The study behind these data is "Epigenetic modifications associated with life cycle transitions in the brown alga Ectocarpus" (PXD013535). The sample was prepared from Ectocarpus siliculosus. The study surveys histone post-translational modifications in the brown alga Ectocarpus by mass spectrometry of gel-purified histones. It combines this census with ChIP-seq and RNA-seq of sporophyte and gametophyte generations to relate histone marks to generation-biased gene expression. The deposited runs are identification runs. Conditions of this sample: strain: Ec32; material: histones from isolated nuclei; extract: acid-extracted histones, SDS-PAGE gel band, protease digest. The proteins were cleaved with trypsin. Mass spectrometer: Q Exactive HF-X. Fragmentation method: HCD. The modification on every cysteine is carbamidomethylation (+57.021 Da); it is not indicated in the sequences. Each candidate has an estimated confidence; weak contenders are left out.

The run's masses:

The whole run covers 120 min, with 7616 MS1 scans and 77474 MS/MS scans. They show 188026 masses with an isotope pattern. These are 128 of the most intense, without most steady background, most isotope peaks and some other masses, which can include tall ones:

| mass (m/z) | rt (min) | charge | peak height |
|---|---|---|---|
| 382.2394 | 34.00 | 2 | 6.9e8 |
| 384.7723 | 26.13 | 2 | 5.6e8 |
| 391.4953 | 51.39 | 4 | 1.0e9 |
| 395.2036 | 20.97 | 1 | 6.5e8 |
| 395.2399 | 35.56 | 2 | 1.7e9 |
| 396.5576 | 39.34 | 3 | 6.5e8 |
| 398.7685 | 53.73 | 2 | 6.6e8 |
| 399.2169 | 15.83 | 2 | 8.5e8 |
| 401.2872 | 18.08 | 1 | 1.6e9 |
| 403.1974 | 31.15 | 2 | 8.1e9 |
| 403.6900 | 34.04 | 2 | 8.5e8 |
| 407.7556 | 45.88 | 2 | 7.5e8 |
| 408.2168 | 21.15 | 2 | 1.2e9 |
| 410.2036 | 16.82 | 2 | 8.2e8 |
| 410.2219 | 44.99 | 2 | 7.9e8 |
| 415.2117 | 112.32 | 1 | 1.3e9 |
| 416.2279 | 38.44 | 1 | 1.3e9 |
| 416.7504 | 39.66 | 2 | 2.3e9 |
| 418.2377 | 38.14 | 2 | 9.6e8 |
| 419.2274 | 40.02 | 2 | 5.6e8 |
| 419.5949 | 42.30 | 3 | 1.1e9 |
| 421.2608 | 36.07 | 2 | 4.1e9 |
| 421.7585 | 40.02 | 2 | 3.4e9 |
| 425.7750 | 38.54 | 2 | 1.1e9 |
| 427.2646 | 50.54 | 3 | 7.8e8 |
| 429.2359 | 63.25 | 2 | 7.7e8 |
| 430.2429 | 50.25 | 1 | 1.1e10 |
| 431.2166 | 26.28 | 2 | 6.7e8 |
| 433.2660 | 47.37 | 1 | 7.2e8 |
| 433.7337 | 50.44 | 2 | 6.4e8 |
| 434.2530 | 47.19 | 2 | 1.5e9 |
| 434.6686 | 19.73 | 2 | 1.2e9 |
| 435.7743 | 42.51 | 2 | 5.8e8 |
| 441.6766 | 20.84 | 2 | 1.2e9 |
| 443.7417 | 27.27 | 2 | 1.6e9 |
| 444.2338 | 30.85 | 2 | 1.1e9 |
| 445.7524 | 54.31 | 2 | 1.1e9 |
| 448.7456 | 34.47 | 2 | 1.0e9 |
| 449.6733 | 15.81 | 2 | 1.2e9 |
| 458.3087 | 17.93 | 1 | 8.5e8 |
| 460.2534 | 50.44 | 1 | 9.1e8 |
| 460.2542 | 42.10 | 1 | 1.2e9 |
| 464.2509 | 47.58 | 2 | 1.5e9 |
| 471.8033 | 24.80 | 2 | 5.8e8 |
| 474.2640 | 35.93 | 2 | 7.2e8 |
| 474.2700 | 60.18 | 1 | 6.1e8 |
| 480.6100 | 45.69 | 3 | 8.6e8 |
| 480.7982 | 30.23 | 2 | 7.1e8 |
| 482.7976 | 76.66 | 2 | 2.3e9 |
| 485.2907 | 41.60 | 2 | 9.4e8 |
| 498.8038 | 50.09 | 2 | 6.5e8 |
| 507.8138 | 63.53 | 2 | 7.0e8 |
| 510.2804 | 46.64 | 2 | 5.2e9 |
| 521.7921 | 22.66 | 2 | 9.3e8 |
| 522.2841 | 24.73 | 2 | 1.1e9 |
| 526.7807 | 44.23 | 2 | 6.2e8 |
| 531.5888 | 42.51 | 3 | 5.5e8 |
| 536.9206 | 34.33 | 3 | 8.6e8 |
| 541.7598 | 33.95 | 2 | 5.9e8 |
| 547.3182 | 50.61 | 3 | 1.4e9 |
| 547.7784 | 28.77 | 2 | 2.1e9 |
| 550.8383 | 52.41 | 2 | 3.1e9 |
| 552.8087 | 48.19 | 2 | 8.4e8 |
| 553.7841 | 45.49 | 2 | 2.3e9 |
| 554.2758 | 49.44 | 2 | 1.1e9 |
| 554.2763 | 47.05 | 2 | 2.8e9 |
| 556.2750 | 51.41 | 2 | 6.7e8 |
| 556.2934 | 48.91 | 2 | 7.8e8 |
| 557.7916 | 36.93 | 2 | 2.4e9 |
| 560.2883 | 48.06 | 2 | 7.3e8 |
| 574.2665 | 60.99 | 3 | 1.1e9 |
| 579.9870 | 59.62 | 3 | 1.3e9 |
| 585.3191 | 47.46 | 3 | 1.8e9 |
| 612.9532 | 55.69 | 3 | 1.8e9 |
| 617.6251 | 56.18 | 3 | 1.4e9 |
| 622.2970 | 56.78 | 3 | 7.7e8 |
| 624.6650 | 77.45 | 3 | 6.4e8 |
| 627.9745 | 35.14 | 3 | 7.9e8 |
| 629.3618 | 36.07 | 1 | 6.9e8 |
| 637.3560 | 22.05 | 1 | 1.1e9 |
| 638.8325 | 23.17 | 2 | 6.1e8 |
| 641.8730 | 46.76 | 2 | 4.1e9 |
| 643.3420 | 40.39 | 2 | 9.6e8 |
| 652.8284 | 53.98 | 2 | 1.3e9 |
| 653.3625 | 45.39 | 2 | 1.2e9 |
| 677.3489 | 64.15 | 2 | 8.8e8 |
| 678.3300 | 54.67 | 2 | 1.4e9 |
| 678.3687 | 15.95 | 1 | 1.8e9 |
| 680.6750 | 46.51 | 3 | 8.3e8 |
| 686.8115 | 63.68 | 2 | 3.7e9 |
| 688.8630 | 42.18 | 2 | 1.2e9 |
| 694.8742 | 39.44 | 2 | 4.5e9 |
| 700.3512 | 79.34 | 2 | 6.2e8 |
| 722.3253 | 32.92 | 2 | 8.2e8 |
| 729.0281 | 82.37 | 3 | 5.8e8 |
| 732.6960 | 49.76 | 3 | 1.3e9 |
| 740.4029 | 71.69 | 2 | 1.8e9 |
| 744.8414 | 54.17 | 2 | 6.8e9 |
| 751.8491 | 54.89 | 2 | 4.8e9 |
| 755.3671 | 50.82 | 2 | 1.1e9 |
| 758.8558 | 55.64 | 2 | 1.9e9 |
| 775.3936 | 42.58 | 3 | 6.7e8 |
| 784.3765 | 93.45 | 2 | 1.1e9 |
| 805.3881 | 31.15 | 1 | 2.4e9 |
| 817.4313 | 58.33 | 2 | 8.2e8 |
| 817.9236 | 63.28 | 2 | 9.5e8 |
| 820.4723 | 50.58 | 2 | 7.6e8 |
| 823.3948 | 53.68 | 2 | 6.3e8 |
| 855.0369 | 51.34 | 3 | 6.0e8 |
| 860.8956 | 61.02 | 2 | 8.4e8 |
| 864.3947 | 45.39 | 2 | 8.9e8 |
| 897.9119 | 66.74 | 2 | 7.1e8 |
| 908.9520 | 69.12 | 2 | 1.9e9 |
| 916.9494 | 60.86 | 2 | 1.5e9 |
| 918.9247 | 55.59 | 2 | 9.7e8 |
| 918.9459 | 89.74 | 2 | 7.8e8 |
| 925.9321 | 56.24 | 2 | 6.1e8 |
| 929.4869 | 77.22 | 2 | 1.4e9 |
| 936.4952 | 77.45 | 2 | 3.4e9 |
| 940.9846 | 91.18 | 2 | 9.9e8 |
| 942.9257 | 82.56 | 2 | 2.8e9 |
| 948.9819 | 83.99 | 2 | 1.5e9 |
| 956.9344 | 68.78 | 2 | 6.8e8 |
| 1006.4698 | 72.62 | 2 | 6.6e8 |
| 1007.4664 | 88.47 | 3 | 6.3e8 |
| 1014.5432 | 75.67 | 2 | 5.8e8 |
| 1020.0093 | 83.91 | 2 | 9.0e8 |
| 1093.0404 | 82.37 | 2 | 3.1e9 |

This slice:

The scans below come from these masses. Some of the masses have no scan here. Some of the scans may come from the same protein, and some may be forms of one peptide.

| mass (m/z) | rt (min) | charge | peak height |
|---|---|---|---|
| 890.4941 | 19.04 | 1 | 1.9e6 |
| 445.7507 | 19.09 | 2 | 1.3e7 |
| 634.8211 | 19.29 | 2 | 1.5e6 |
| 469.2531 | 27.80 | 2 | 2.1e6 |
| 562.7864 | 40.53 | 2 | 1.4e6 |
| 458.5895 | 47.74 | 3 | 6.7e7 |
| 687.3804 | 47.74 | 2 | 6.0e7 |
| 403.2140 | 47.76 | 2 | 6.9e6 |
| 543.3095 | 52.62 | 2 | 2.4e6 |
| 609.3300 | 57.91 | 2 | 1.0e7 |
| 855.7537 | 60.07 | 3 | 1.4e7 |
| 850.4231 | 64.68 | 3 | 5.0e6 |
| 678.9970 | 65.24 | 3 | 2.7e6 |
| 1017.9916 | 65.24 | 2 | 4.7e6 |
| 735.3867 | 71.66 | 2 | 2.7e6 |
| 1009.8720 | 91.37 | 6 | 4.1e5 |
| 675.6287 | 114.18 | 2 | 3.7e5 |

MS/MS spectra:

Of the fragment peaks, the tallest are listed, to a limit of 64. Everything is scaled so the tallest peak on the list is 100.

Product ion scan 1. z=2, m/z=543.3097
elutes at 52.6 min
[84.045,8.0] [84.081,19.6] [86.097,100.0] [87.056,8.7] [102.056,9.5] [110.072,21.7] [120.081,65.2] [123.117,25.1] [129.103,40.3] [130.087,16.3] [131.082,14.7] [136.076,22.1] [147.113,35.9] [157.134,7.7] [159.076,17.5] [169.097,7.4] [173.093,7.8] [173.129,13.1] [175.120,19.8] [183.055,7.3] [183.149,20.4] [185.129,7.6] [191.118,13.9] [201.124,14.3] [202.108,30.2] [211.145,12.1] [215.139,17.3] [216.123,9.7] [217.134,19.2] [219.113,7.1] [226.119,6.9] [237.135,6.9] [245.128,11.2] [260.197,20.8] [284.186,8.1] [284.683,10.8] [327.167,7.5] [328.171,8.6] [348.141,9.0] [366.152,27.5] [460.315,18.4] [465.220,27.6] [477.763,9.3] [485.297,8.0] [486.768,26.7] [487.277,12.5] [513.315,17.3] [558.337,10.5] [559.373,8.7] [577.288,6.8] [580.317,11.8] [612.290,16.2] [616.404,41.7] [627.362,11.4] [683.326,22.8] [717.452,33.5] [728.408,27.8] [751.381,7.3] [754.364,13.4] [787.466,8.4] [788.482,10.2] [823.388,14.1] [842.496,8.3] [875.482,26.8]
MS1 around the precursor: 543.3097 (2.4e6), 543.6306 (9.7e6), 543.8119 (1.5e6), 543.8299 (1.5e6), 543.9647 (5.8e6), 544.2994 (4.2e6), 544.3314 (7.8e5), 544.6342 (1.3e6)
Proposed peptide: LPFTNPQIR
Estimated confidence: 0.90
Source protein: TAP42-like protein (Esi_0175_0008, D7FN43)
Interpreted peaks: 84.045 = Q-NH3 immonium | 86.097 = L/I immonium | 87.056 = N immonium | 120.081 = F immonium | 175.120 = y1 | 183.149 = a2 | 211.145 = b2 | 477.763 = y8-H2O^2 | 486.768 = y8^2 | 513.315 = y4 | 627.362 = y5 | 728.408 = y6 | 875.482 = y7

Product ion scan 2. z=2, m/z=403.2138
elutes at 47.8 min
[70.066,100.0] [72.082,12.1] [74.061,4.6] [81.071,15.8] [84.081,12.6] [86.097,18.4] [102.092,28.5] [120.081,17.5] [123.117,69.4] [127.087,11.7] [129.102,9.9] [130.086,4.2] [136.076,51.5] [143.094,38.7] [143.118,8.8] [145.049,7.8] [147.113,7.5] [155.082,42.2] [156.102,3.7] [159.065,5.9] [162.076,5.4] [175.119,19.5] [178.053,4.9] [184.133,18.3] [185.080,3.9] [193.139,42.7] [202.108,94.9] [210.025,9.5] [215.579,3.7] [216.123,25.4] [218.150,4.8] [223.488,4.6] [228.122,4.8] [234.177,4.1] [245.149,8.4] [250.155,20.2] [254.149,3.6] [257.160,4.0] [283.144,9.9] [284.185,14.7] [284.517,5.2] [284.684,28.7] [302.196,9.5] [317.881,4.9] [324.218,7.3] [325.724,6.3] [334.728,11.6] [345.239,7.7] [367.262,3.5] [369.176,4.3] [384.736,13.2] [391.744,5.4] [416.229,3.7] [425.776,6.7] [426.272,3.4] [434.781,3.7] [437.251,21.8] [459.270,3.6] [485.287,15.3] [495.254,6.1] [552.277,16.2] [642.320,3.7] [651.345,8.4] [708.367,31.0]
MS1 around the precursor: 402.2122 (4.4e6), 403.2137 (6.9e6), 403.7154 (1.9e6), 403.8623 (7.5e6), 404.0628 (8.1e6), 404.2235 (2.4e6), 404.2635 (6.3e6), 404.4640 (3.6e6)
Proposed peptide: PGVDYVR
Estimated confidence: 0.95
Source protein: Large ribosomal subunit protein uL6 alpha-beta domain-containing protein (Esi_0010_0136, D8LC26)
Interpreted peaks: 70.066 = P immonium | 72.082 = V immonium | 127.087 = a2 | 136.076 = Y immonium | 155.082 = b2 | 175.119 = y1 | 254.149 = b3 | 257.160 = y2-NH3 | 369.176 = b4 | 437.251 = y3 | 552.277 = y4 | 651.345 = y5 | 708.367 = y6

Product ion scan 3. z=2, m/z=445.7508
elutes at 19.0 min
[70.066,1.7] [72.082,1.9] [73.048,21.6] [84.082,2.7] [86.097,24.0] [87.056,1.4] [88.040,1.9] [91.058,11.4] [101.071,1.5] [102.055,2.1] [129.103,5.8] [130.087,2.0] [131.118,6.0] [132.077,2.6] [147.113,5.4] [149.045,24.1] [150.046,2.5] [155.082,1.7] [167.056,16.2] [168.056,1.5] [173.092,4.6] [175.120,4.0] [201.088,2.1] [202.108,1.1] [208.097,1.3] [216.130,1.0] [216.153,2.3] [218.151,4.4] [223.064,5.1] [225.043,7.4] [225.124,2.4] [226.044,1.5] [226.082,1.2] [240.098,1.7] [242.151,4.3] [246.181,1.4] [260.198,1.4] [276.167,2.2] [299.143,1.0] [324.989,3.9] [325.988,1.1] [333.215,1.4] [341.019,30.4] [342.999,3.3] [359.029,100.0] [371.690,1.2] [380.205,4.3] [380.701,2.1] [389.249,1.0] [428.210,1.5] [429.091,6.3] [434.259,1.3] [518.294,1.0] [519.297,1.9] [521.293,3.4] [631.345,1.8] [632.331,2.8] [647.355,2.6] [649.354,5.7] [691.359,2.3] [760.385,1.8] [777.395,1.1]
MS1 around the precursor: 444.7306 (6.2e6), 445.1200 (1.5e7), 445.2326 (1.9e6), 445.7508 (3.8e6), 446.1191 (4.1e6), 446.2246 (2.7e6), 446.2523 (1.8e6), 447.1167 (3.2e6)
Proposed peptide: IQQSTSVK
Estimated confidence: 0.99
Source protein: Large ribosomal subunit protein uL6 alpha-beta domain-containing protein (Esi_0010_0136, D8LC26)
Interpreted peaks: 72.082 = V immonium | 84.082 = K-NH3 immonium | 86.097 = L/I immonium | 101.071 = Q immonium | 129.103 = y1-H2O | 130.087 = y1-NH3 | 147.113 = y1 | 225.124 = b2-NH3 | 242.151 = b2 | 246.181 = y2 | 333.215 = y3 | 380.205 = y7-H2O^2 | 380.701 = y7-NH3^2 | 434.259 = y4 | 521.293 = y5 | 631.345 = y6-H2O | 632.331 = y6-NH3 | 649.354 = y6 | 760.385 = y7-NH3

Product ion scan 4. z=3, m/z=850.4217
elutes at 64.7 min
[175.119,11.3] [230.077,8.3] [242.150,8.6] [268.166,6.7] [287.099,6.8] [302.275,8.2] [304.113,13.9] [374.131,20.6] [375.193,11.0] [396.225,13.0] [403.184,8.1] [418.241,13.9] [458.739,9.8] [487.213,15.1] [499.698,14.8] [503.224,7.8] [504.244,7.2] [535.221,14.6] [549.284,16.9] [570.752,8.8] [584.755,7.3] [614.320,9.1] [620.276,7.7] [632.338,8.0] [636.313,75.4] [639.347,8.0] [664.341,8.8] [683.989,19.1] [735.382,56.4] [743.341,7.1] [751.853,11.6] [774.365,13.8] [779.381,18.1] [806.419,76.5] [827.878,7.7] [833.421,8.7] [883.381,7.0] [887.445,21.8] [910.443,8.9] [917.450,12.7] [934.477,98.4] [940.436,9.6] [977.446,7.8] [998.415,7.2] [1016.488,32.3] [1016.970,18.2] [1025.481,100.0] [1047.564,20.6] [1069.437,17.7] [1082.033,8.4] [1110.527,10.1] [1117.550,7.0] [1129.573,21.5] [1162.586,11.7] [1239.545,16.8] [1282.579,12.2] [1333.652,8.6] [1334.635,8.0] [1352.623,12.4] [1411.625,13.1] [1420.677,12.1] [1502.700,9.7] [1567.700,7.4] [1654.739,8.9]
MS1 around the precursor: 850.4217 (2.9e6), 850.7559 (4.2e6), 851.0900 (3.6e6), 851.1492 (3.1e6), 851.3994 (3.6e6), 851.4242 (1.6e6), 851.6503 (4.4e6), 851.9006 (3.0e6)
Proposed peptide: TSDVKDQIELSGNDIQAVSMTAAR
Estimated confidence: 0.99
Source protein: Large ribosomal subunit protein uL6 alpha-beta domain-containing protein (Esi_0010_0136, D8LC26)
Interpreted peaks: 175.119 = y1 | 230.077 = internal-ND | 242.150 = internal-QI | 287.099 = internal-GND | 304.113 = b3 | 374.131 = internal-SGND | 403.184 = b4 | 418.241 = y4 | 458.739 = y9-H2O^2 | 549.284 = y5 | 636.313 = y6 | 735.382 = y7 | 743.341 = b14-NH3^2 | 751.853 = b14^2 | 774.365 = b7 | 806.419 = y8 | 887.445 = b8 | 917.450 = y9-NH3 | 934.477 = y9 | 1016.488 = b9 | 1047.564 = y10 | 1129.573 = b10 | 1162.586 = y11 | 1333.652 = y13 | 1420.677 = y14 | 1502.700 = b14
Looks chimeric with: GRGGSTGYDM[+15.9949]AVALPGLQSGVEGDAEMFKENNK (4+), giving 504.244 = y4 | 632.338 = y5 | 910.443 = y7 | 1069.437 = b11 | 1110.527 = y9 | 1239.545 = b13 | 1282.579 = y11 | 1352.623 = b14 | 1411.625 = y12 | 1567.700 = y14 | 1654.739 = y15

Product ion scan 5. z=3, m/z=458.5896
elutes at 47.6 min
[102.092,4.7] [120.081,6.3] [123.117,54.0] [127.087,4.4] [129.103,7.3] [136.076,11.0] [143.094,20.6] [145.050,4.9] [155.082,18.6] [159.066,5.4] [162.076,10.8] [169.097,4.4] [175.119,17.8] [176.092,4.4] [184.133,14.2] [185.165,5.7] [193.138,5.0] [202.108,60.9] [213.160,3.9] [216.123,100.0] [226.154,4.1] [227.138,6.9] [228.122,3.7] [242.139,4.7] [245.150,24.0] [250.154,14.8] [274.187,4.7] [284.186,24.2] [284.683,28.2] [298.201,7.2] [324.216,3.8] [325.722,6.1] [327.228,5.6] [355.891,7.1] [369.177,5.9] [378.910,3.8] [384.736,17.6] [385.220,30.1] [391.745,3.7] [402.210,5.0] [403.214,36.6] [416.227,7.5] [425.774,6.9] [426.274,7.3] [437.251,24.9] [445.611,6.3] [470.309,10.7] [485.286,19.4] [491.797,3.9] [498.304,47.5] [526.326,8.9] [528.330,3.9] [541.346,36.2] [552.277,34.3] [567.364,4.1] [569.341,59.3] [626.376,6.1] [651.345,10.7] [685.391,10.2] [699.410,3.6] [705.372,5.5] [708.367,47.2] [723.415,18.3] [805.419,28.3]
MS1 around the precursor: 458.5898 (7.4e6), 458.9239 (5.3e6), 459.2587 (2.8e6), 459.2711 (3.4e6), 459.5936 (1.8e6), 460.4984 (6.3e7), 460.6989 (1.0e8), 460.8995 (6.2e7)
Against scan 2, the neutral mass is about 568.33 Da heavier. The two peak together, so the shorter may have broken off the longer in the ion source. Recurring here: that scan's y1, y3, y4, y5 and y6. Moved by the same mass: scan 2's b2 to 723.415 (b7 here).
Proposed peptide: RVELAPGVDYVR
Estimated confidence: 0.99
Source protein: Large ribosomal subunit protein uL6 alpha-beta domain-containing protein (Esi_0010_0136, D8LC26)
Interpreted peaks: 120.081 = b2-NH3^2 | 136.076 = Y immonium | 175.119 = y1 | 274.187 = y2 | 369.177 = internal-PGVD | 385.220 = b3 | 403.214 = y7^2 | 437.251 = y3 | 470.309 = a4 | 498.304 = b4 | 541.346 = a5 | 552.277 = y4 | 569.341 = b5 | 651.345 = y5 | 708.367 = y6 | 723.415 = b7 | 805.419 = y7

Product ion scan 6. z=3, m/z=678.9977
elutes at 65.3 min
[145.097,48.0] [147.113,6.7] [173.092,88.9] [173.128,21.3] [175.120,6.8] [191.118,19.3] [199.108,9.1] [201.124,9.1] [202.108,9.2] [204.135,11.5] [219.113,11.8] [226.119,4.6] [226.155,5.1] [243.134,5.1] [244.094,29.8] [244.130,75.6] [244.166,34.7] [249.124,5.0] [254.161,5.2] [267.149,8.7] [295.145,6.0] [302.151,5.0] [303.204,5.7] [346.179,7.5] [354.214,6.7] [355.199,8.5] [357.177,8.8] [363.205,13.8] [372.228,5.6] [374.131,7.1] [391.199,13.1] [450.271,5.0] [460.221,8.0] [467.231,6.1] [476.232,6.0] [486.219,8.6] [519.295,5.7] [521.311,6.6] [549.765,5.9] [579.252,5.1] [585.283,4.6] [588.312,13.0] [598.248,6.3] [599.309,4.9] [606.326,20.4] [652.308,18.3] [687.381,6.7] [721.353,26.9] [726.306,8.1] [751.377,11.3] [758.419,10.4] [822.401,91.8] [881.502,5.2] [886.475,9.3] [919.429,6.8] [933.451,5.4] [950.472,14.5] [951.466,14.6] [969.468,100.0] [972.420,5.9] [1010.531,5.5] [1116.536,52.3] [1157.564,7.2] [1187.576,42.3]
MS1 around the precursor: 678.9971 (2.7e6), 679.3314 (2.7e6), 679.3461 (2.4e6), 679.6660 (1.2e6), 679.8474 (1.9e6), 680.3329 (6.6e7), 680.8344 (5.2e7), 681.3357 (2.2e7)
Proposed peptide: DQIELSGNDIQAVSM[+15.9949]TAAR
Estimated confidence: 0.99
Source protein: Large ribosomal subunit protein uL6 alpha-beta domain-containing protein (Esi_0010_0136, D8LC26)
Interpreted peaks: 175.120 = y1 | 226.119 = internal-TAA-H2O | 244.094 = b2 | 244.130 = internal-TAA | 357.177 = b3 | 374.131 = internal-SGND | 467.231 = y9-NH3^2 | 486.219 = b4 | 588.312 = y6-CH4SO | 599.309 = b5 | 652.308 = y6 | 687.381 = y7-CH4SO | 751.377 = y7 | 758.419 = y8-CH4SO | 886.475 = y9-CH4SO | 933.451 = y9-NH3 | 950.472 = y9 | 951.466 = y18-H2O^2 | 972.420 = b9

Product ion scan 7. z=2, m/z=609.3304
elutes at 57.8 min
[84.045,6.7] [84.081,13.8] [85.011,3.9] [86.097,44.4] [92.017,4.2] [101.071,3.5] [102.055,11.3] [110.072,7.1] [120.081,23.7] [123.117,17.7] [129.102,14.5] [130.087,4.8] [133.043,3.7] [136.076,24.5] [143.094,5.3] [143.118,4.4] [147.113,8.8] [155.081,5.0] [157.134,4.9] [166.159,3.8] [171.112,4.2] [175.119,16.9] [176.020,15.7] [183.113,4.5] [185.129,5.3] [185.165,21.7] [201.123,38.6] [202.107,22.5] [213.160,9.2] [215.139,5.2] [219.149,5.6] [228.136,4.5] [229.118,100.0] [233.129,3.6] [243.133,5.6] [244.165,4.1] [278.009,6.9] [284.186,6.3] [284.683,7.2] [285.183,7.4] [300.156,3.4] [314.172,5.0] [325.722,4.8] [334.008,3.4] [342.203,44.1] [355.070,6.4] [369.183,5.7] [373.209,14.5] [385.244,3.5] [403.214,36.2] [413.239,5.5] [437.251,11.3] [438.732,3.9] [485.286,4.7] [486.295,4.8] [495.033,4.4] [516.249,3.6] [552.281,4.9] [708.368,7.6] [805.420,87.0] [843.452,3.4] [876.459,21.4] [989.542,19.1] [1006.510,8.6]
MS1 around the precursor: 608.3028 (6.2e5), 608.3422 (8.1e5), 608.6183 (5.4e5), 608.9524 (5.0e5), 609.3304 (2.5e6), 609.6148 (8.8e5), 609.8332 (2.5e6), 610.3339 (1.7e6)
Against scan 5, the neutral mass is about 156.10 Da lighter. The peaks in common include that scan's y1, y3, y4, y6, y7 and y7^2. Moved by the same mass: scan 5's b3 to 229.118 (b2 here), b4 to 342.203 (b3 here), b5 to 413.239 (b4 here).
Proposed peptide: VELAPGVDYVR
Estimated confidence: 0.99
Source protein: Large ribosomal subunit protein uL6 alpha-beta domain-containing protein (Esi_0010_0136, D8LC26)
Interpreted peaks: 84.045 = E-H2O immonium | 86.097 = L/I immonium | 102.055 = E immonium | 136.076 = Y immonium | 155.081 = internal-PG | 157.134 = internal-LA-CO | 175.119 = y1 | 185.129 = internal-LA | 201.123 = a2 | 215.139 = internal-EL-CO | 229.118 = b2 | 243.133 = internal-EL | 314.172 = internal-ELA | 342.203 = b3 | 385.244 = a4 | 403.214 = y7^2 | 413.239 = b4 | 437.251 = y3 | 438.732 = y8^2 | 552.281 = y4 | 708.368 = y6 | 805.420 = y7 | 876.459 = y8 | 989.542 = y9
Looks chimeric with: VLYEEVLPEK (2+), giving 147.113 = y1 | 213.160 = b2 | 373.209 = y3 | 486.295 = y4 | 843.452 = y7 | 1006.510 = y8

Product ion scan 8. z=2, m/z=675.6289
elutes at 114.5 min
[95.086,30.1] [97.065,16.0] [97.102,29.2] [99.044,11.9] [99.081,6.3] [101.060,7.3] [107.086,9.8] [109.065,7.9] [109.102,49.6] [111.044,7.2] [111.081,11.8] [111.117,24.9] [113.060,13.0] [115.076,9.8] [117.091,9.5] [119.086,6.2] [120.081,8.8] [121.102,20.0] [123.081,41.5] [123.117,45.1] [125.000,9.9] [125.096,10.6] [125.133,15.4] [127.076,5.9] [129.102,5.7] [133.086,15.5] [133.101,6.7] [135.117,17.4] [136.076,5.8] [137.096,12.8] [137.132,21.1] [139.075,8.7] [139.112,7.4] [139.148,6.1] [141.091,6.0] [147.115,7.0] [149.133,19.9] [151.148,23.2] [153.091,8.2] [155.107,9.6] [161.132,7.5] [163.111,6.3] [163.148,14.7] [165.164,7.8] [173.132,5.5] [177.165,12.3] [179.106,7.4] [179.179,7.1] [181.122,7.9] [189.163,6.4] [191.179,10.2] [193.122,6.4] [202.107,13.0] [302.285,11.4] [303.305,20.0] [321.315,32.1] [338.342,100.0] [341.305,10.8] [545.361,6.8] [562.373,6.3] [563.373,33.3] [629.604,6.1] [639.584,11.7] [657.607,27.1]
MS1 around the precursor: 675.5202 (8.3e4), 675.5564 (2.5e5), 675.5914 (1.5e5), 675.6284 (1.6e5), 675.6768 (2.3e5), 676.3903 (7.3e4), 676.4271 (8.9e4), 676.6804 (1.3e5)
Proposed peptide: none found

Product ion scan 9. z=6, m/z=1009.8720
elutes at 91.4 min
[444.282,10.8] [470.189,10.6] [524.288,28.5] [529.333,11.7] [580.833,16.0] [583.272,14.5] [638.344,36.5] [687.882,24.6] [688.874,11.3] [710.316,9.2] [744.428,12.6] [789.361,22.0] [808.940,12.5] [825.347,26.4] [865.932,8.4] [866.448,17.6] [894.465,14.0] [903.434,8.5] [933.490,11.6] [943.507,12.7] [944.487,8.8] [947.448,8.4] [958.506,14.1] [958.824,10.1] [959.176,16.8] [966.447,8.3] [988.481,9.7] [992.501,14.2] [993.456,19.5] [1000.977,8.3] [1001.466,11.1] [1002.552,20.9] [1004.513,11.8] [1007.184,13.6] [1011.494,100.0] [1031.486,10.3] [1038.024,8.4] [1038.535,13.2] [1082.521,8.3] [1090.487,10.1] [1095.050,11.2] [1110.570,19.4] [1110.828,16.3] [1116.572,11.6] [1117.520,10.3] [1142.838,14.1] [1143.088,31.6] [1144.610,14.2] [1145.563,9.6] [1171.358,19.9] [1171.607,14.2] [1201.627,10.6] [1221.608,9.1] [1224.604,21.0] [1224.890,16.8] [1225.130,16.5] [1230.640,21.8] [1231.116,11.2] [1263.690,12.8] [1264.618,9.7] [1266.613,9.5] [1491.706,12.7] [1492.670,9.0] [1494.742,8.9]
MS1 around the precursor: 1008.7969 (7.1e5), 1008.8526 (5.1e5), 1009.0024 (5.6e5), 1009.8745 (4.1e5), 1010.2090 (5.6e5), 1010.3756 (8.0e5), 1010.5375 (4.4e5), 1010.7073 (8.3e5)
Proposed peptide: unknown

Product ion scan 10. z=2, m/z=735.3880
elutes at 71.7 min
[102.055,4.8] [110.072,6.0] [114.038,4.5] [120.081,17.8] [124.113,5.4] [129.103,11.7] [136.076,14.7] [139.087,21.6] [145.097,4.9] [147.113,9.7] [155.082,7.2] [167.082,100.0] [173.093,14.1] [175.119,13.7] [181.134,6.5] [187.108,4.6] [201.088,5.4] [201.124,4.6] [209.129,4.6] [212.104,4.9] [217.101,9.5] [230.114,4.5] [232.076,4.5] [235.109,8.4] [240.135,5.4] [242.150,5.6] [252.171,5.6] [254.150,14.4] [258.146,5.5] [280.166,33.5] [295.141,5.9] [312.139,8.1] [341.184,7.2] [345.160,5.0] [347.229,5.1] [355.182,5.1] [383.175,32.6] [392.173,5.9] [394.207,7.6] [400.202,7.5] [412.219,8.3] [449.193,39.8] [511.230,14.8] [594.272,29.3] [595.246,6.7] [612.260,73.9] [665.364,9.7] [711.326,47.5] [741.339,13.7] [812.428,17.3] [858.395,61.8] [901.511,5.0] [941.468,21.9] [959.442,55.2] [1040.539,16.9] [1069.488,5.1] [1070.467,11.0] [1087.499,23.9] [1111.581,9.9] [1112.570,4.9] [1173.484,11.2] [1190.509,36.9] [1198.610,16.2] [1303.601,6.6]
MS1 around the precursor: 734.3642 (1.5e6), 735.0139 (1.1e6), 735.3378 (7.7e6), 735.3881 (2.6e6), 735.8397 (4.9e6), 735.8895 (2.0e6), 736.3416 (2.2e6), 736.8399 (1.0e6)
Proposed peptide: ATVSAVEFGNFSLK
Estimated confidence: 0.99
Source protein: Uncharacterized protein (Esi_0002_0341, D7FQG2)
Interpreted peaks: 102.055 = E immonium | 120.081 = F immonium | 129.103 = y1-H2O | 145.097 = a2 | 147.113 = y1 | 155.082 = b2-H2O | 173.093 = b2 | 240.135 = internal-VSA-H2O | 254.150 = b3-H2O | 258.146 = internal-VSA | 341.184 = b4-H2O | 347.229 = y3 | 412.219 = b5-H2O | 665.364 = y6 | 812.428 = y7 | 941.468 = y8 | 959.442 = b10-NH3 | 1040.539 = y9 | 1111.581 = y10 | 1198.610 = y11

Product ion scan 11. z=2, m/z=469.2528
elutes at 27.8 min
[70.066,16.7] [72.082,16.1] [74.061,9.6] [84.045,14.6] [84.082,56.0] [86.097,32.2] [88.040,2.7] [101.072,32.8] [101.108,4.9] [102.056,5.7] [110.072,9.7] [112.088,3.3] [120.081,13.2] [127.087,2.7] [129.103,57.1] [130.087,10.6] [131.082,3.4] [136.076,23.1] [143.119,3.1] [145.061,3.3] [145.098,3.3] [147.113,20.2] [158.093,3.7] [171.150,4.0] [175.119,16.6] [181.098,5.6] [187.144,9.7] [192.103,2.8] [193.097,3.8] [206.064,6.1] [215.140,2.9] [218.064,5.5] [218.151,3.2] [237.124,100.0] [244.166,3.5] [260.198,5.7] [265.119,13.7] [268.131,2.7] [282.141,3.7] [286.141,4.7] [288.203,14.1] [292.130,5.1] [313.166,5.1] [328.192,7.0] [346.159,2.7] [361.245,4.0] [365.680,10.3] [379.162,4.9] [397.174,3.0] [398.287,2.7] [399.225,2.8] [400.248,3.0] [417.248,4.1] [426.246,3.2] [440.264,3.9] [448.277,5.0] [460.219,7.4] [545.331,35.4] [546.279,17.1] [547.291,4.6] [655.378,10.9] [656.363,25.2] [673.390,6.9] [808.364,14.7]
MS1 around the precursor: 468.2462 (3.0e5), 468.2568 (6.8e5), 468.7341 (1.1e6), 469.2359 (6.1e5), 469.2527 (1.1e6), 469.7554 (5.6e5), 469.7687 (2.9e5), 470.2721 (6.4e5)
Proposed peptide: TYQPSTLK
Estimated confidence: 0.99
Source protein: Large ribosomal subunit protein bL34m (Esi_0149_0074, D7FKX2)
Interpreted peaks: 70.066 = P immonium | 74.061 = a1 | 84.045 = Q-NH3 immonium | 84.082 = K-NH3 immonium | 86.097 = L/I immonium | 101.072 = Q immonium | 101.108 = K immonium | 129.103 = y1-H2O | 130.087 = y1-NH3 | 136.076 = Y immonium | 147.113 = y1 | 187.144 = internal-TL-CO | 215.140 = internal-TL | 237.124 = a2 | 260.198 = y2 | 265.119 = b2 | 268.131 = internal-PST-H2O | 286.141 = internal-PST | 292.130 = internal-YQ | 328.192 = y6-H2O^2 | 361.245 = y3 | 399.225 = internal-PSTL | 448.277 = y4 | 545.331 = y5 | 655.378 = y6-H2O | 656.363 = y6-NH3 | 673.390 = y6

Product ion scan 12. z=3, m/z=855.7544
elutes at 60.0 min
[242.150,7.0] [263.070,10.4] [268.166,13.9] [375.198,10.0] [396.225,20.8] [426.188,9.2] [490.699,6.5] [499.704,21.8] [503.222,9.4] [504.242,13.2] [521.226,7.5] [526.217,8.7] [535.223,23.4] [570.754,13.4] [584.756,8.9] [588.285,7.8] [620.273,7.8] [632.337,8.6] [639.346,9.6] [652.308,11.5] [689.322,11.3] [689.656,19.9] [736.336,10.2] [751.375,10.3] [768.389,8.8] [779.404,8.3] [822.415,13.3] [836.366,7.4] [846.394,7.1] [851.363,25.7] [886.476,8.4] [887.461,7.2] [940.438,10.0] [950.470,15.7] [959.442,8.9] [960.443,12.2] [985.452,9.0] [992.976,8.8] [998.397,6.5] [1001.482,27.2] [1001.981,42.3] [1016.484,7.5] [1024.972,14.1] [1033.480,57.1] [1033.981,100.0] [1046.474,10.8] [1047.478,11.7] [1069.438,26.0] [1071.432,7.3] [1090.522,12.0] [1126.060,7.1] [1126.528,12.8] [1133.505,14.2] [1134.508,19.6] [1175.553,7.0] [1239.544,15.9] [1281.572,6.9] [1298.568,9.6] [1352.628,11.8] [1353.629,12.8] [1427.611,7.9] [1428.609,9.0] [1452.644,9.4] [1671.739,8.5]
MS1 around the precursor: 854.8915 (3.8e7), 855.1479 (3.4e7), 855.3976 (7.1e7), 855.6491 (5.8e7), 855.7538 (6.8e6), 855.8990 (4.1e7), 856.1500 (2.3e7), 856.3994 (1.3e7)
Compared with scan 4, the neutral mass is about 16.00 Da heavier. The peaks in common include that scan's b9. Moved by the same mass: that scan's y6 to 652.308, y7 to 751.375, y8 to 822.415, y9 to 950.470.
Proposed peptide: TSDVKDQIELSGNDIQAVSM[+15.9949]TAAR
Estimated confidence: 0.90
Source protein: Large ribosomal subunit protein uL6 alpha-beta domain-containing protein (Esi_0010_0136, D8LC26)
Interpreted peaks: 652.308 = y6 | 751.375 = y7 | 822.415 = y8 | 886.476 = y9-CH4SO | 950.470 = y9 | 1016.484 = b9
Looks chimeric with: GRGGSTGYDM[+15.9949]AVALPGLQSGVEGDAEM[+15.9949]FKENNK (4+), giving 375.198 = y3 | 504.242 = y4 | 632.337 = y5 | 736.336 = b8 | 779.404 = y6 | 851.363 = b9 | 998.397 = b10 | 1069.438 = b11 | 1239.544 = b13 | 1298.568 = y11 | 1352.628 = b14 | 1427.611 = y12

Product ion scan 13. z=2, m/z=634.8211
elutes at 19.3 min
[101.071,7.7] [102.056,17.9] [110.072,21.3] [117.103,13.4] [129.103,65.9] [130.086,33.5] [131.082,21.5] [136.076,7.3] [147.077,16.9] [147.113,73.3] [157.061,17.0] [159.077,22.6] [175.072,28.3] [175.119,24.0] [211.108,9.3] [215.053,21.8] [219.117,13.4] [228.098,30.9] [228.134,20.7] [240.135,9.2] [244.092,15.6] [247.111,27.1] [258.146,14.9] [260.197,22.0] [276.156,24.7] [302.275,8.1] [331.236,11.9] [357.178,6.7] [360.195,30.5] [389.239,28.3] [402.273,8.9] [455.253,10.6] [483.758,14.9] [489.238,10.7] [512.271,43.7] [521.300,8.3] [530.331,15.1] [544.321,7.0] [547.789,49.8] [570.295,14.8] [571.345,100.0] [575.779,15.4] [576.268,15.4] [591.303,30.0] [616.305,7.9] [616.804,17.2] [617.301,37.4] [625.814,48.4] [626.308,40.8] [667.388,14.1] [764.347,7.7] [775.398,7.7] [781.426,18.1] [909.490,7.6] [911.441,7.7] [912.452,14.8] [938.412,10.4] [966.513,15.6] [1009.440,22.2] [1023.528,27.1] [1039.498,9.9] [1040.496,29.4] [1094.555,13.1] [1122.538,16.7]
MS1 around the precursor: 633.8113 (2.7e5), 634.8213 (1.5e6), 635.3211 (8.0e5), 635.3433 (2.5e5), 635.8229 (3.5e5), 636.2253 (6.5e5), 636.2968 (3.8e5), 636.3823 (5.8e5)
Proposed peptide: SSAGGGANHGAAALK
Estimated confidence: 0.99
Source protein: Uncharacterized protein (Esi_0097_0008, D7G999)
Interpreted peaks: 110.072 = H immonium | 129.103 = y1-H2O | 130.086 = y1-NH3 | 131.082 = internal-SA-CO | 147.077 = a2 | 147.113 = y1 | 157.061 = b2-H2O | 159.077 = internal-SA | 175.072 = b2 | 228.098 = b3-H2O | 260.197 = y2 | 331.236 = y3 | 402.273 = y4 | 455.253 = y10^2 | 483.758 = y11^2 | 512.271 = y12^2 | 530.331 = y6 | 547.789 = y13^2 | 591.303 = y14^2 | 625.814 = precursor-H2O^2 | 626.308 = precursor-NH3^2 | 667.388 = y7 | 781.426 = y8 | 909.490 = y10 | 938.412 = b12 | 966.513 = y11 | 1009.440 = b13 | 1023.528 = y12 | 1094.555 = y13 | 1122.538 = b14

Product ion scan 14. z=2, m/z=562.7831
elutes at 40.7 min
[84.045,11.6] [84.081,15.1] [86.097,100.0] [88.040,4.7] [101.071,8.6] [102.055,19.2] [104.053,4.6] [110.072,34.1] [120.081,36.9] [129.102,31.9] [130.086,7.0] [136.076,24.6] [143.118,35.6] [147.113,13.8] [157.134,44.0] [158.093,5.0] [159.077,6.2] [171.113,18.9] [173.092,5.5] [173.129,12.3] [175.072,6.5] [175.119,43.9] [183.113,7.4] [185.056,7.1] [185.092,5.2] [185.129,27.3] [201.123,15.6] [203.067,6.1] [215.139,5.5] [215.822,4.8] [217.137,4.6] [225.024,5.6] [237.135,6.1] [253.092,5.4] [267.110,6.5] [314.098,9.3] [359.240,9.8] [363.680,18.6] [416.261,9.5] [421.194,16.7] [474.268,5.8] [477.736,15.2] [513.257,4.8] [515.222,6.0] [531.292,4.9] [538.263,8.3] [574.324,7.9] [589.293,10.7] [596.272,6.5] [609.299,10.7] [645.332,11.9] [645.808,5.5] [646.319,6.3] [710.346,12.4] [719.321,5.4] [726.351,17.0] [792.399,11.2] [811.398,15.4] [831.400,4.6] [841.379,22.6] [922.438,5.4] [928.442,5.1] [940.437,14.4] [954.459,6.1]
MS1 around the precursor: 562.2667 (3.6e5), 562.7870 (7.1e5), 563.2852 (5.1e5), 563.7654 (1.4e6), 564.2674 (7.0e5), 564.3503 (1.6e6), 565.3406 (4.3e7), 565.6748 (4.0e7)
Proposed peptide: ALETTATFDR
Estimated confidence: 0.99
Source protein: Acyl-CoA oxidase, partial (ACX, D7FYQ5)
Interpreted peaks: 84.045 = E-H2O immonium | 86.097 = L/I immonium | 88.040 = D immonium | 102.055 = E immonium | 120.081 = F immonium | 157.134 = a2 | 158.093 = y1-NH3 | 175.119 = y1 | 185.129 = b2 | 538.263 = y4 | 609.299 = y5 | 710.346 = y6 | 811.398 = y7 | 940.437 = y8

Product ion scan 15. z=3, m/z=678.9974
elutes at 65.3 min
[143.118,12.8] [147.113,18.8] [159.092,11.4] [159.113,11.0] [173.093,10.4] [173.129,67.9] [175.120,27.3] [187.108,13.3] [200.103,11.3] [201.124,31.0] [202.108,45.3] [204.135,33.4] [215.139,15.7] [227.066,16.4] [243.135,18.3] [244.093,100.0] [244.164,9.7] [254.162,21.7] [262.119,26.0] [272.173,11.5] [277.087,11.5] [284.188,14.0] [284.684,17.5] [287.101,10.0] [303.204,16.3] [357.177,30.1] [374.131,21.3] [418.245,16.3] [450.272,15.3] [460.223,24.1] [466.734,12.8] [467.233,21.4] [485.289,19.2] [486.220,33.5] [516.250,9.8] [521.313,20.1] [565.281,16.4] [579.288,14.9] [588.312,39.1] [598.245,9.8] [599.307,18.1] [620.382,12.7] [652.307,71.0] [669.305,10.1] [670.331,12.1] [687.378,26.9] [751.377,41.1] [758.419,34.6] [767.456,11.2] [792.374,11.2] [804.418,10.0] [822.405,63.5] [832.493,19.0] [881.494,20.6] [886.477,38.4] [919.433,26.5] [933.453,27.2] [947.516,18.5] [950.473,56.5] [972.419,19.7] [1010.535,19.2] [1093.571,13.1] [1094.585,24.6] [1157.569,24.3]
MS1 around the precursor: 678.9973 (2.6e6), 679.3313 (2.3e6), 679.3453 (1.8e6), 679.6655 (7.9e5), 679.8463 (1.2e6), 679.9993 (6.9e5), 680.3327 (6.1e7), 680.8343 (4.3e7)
Same precursor as scan 6 and at about the same time. Recurring here: that scan's b3, b4, b5, b9, y1, y6, y7 and y9.
Proposed peptide: DQIELSGNDIQAVSM[+15.9949]TAAR
Estimated confidence: 0.99
Source protein: Large ribosomal subunit protein uL6 alpha-beta domain-containing protein (Esi_0010_0136, D8LC26)
Interpreted peaks: 175.120 = y1 | 227.066 = b2-NH3 | 244.093 = b2 | 287.101 = internal-GND | 357.177 = b3 | 374.131 = internal-SGND | 418.245 = y4 | 466.734 = y9-H2O^2 | 467.233 = y9-NH3^2 | 486.220 = b4 | 565.281 = y5 | 588.312 = y6-CH4SO | 599.307 = b5 | 652.307 = y6 | 669.305 = b6-NH3 | 687.378 = y7-CH4SO | 751.377 = y7 | 758.419 = y8-CH4SO | 822.405 = y8 | 886.477 = y9-CH4SO | 933.453 = y9-NH3 | 950.473 = y9 | 972.419 = b9

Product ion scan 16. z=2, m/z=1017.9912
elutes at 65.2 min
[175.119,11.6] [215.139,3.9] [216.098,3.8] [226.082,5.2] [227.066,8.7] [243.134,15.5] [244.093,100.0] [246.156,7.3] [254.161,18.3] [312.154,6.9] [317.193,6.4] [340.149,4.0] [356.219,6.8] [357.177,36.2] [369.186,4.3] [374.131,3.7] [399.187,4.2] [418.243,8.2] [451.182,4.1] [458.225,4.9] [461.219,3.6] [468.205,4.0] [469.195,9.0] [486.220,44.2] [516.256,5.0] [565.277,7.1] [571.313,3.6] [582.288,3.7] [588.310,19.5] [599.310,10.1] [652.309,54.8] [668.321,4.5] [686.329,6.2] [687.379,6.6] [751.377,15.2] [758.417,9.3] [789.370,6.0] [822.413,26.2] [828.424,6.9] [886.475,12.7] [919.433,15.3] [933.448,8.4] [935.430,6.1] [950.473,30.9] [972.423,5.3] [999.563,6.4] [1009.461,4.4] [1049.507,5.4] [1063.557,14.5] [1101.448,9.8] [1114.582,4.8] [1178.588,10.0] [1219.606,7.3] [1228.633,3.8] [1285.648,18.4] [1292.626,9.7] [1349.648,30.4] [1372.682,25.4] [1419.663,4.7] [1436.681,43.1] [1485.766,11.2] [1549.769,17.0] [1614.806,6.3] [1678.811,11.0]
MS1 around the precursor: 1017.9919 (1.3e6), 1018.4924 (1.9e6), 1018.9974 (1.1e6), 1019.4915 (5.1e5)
The same neutral mass as scan 15, in a different charge state and at about the same time. Shared peaks include scan 15's b9, y1, y4, y5, y6, y7, y8 and y9.
Proposed peptide: DQIELSGNDIQAVSM[+15.9949]TAAR
Estimated confidence: 0.99
Source protein: Large ribosomal subunit protein uL6 alpha-beta domain-containing protein (Esi_0010_0136, D8LC26)
Interpreted peaks: 175.119 = y1 | 215.139 = internal-IE-CO | 216.098 = a2 | 226.082 = b2-H2O | 227.066 = b2-NH3 | 243.134 = internal-IE | 244.093 = b2 | 246.156 = y2 | 317.193 = y3 | 340.149 = b3-NH3 | 356.219 = internal-IEL | 357.177 = b3 | 374.131 = internal-SGND | 418.243 = y4 | 458.225 = a4 | 468.205 = b4-H2O | 469.195 = b4-NH3 | 486.220 = b4 | 565.277 = y5 | 588.310 = y6-CH4SO | 599.310 = b5 | 652.309 = y6 | 668.321 = b6-H2O | 686.329 = b6 | 687.379 = y7-CH4SO | 751.377 = y7 | 758.417 = y8-CH4SO | 822.413 = y8 | 886.475 = y9-CH4SO | 933.448 = y9-NH3 | 950.473 = y9 | 972.423 = b9 | 999.563 = y10-CH4SO | 1063.557 = y10 | 1114.582 = y11-CH4SO | 1178.588 = y11 | 1228.633 = y12-CH4SO | 1285.648 = y13-CH4SO | 1292.626 = y12 | 1349.648 = y13 | 1372.682 = y14-CH4SO | 1419.663 = y14-NH3 | 1436.681 = y14 | 1485.766 = y15-CH4SO | 1549.769 = y15 | 1614.806 = y16-CH4SO | 1678.811 = y16

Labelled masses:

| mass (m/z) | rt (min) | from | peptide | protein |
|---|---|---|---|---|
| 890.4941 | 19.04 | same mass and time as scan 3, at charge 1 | IQQSTSVK | Large ribosomal subunit protein uL6 alpha-beta domain-containing protein (D8LC26) |
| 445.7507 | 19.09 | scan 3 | IQQSTSVK | Large ribosomal subunit protein uL6 alpha-beta domain-containing protein (D8LC26) |
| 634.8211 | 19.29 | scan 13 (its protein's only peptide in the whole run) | SSAGGGANHGAAALK | Uncharacterized protein (D7G999) (rests on one peptide) |
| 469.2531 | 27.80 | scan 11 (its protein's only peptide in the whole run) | TYQPSTLK | Large ribosomal subunit protein bL34m (D7FKX2) (rests on one peptide) |
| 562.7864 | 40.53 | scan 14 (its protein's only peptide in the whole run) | ALETTATFDR | ACX (rests on one peptide) |
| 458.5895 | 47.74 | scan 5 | RVELAPGVDYVR | Large ribosomal subunit protein uL6 alpha-beta domain-containing protein (D8LC26) |
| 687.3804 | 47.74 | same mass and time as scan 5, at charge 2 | RVELAPGVDYVR | Large ribosomal subunit protein uL6 alpha-beta domain-containing protein (D8LC26) |
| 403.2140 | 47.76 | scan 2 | PGVDYVR | Large ribosomal subunit protein uL6 alpha-beta domain-containing protein (D8LC26) |
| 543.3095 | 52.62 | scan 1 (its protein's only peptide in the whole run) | LPFTNPQIR | TAP42-like protein (D7FN43) (rests on one peptide) |
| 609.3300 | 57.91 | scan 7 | VELAPGVDYVR | Large ribosomal subunit protein uL6 alpha-beta domain-containing protein (D8LC26) |
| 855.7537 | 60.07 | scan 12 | TSDVKDQIELSGNDIQAVSM[+15.9949]TAAR | Large ribosomal subunit protein uL6 alpha-beta domain-containing protein (D8LC26) |
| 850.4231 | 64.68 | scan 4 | TSDVKDQIELSGNDIQAVSMTAAR | Large ribosomal subunit protein uL6 alpha-beta domain-containing protein (D8LC26) |
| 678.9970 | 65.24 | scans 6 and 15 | DQIELSGNDIQAVSM[+15.9949]TAAR | Large ribosomal subunit protein uL6 alpha-beta domain-containing protein (D8LC26) |
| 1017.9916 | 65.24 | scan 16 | DQIELSGNDIQAVSM[+15.9949]TAAR | Large ribosomal subunit protein uL6 alpha-beta domain-containing protein (D8LC26) |
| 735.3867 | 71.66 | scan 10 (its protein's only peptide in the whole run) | ATVSAVEFGNFSLK | Uncharacterized protein (D7FQG2) (rests on one peptide) |
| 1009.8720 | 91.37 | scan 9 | unlabelled | - |
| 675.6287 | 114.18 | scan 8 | unlabelled | - |

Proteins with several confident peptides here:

- Scans 2, 3, 4, 5, 6, 7, 12, 15 and 16: 6 peptides of Large ribosomal subunit protein uL6 alpha-beta domain-containing protein (Esi_0010_0136, D8LC26). These scans cover residues 121-164 of its 189 residues.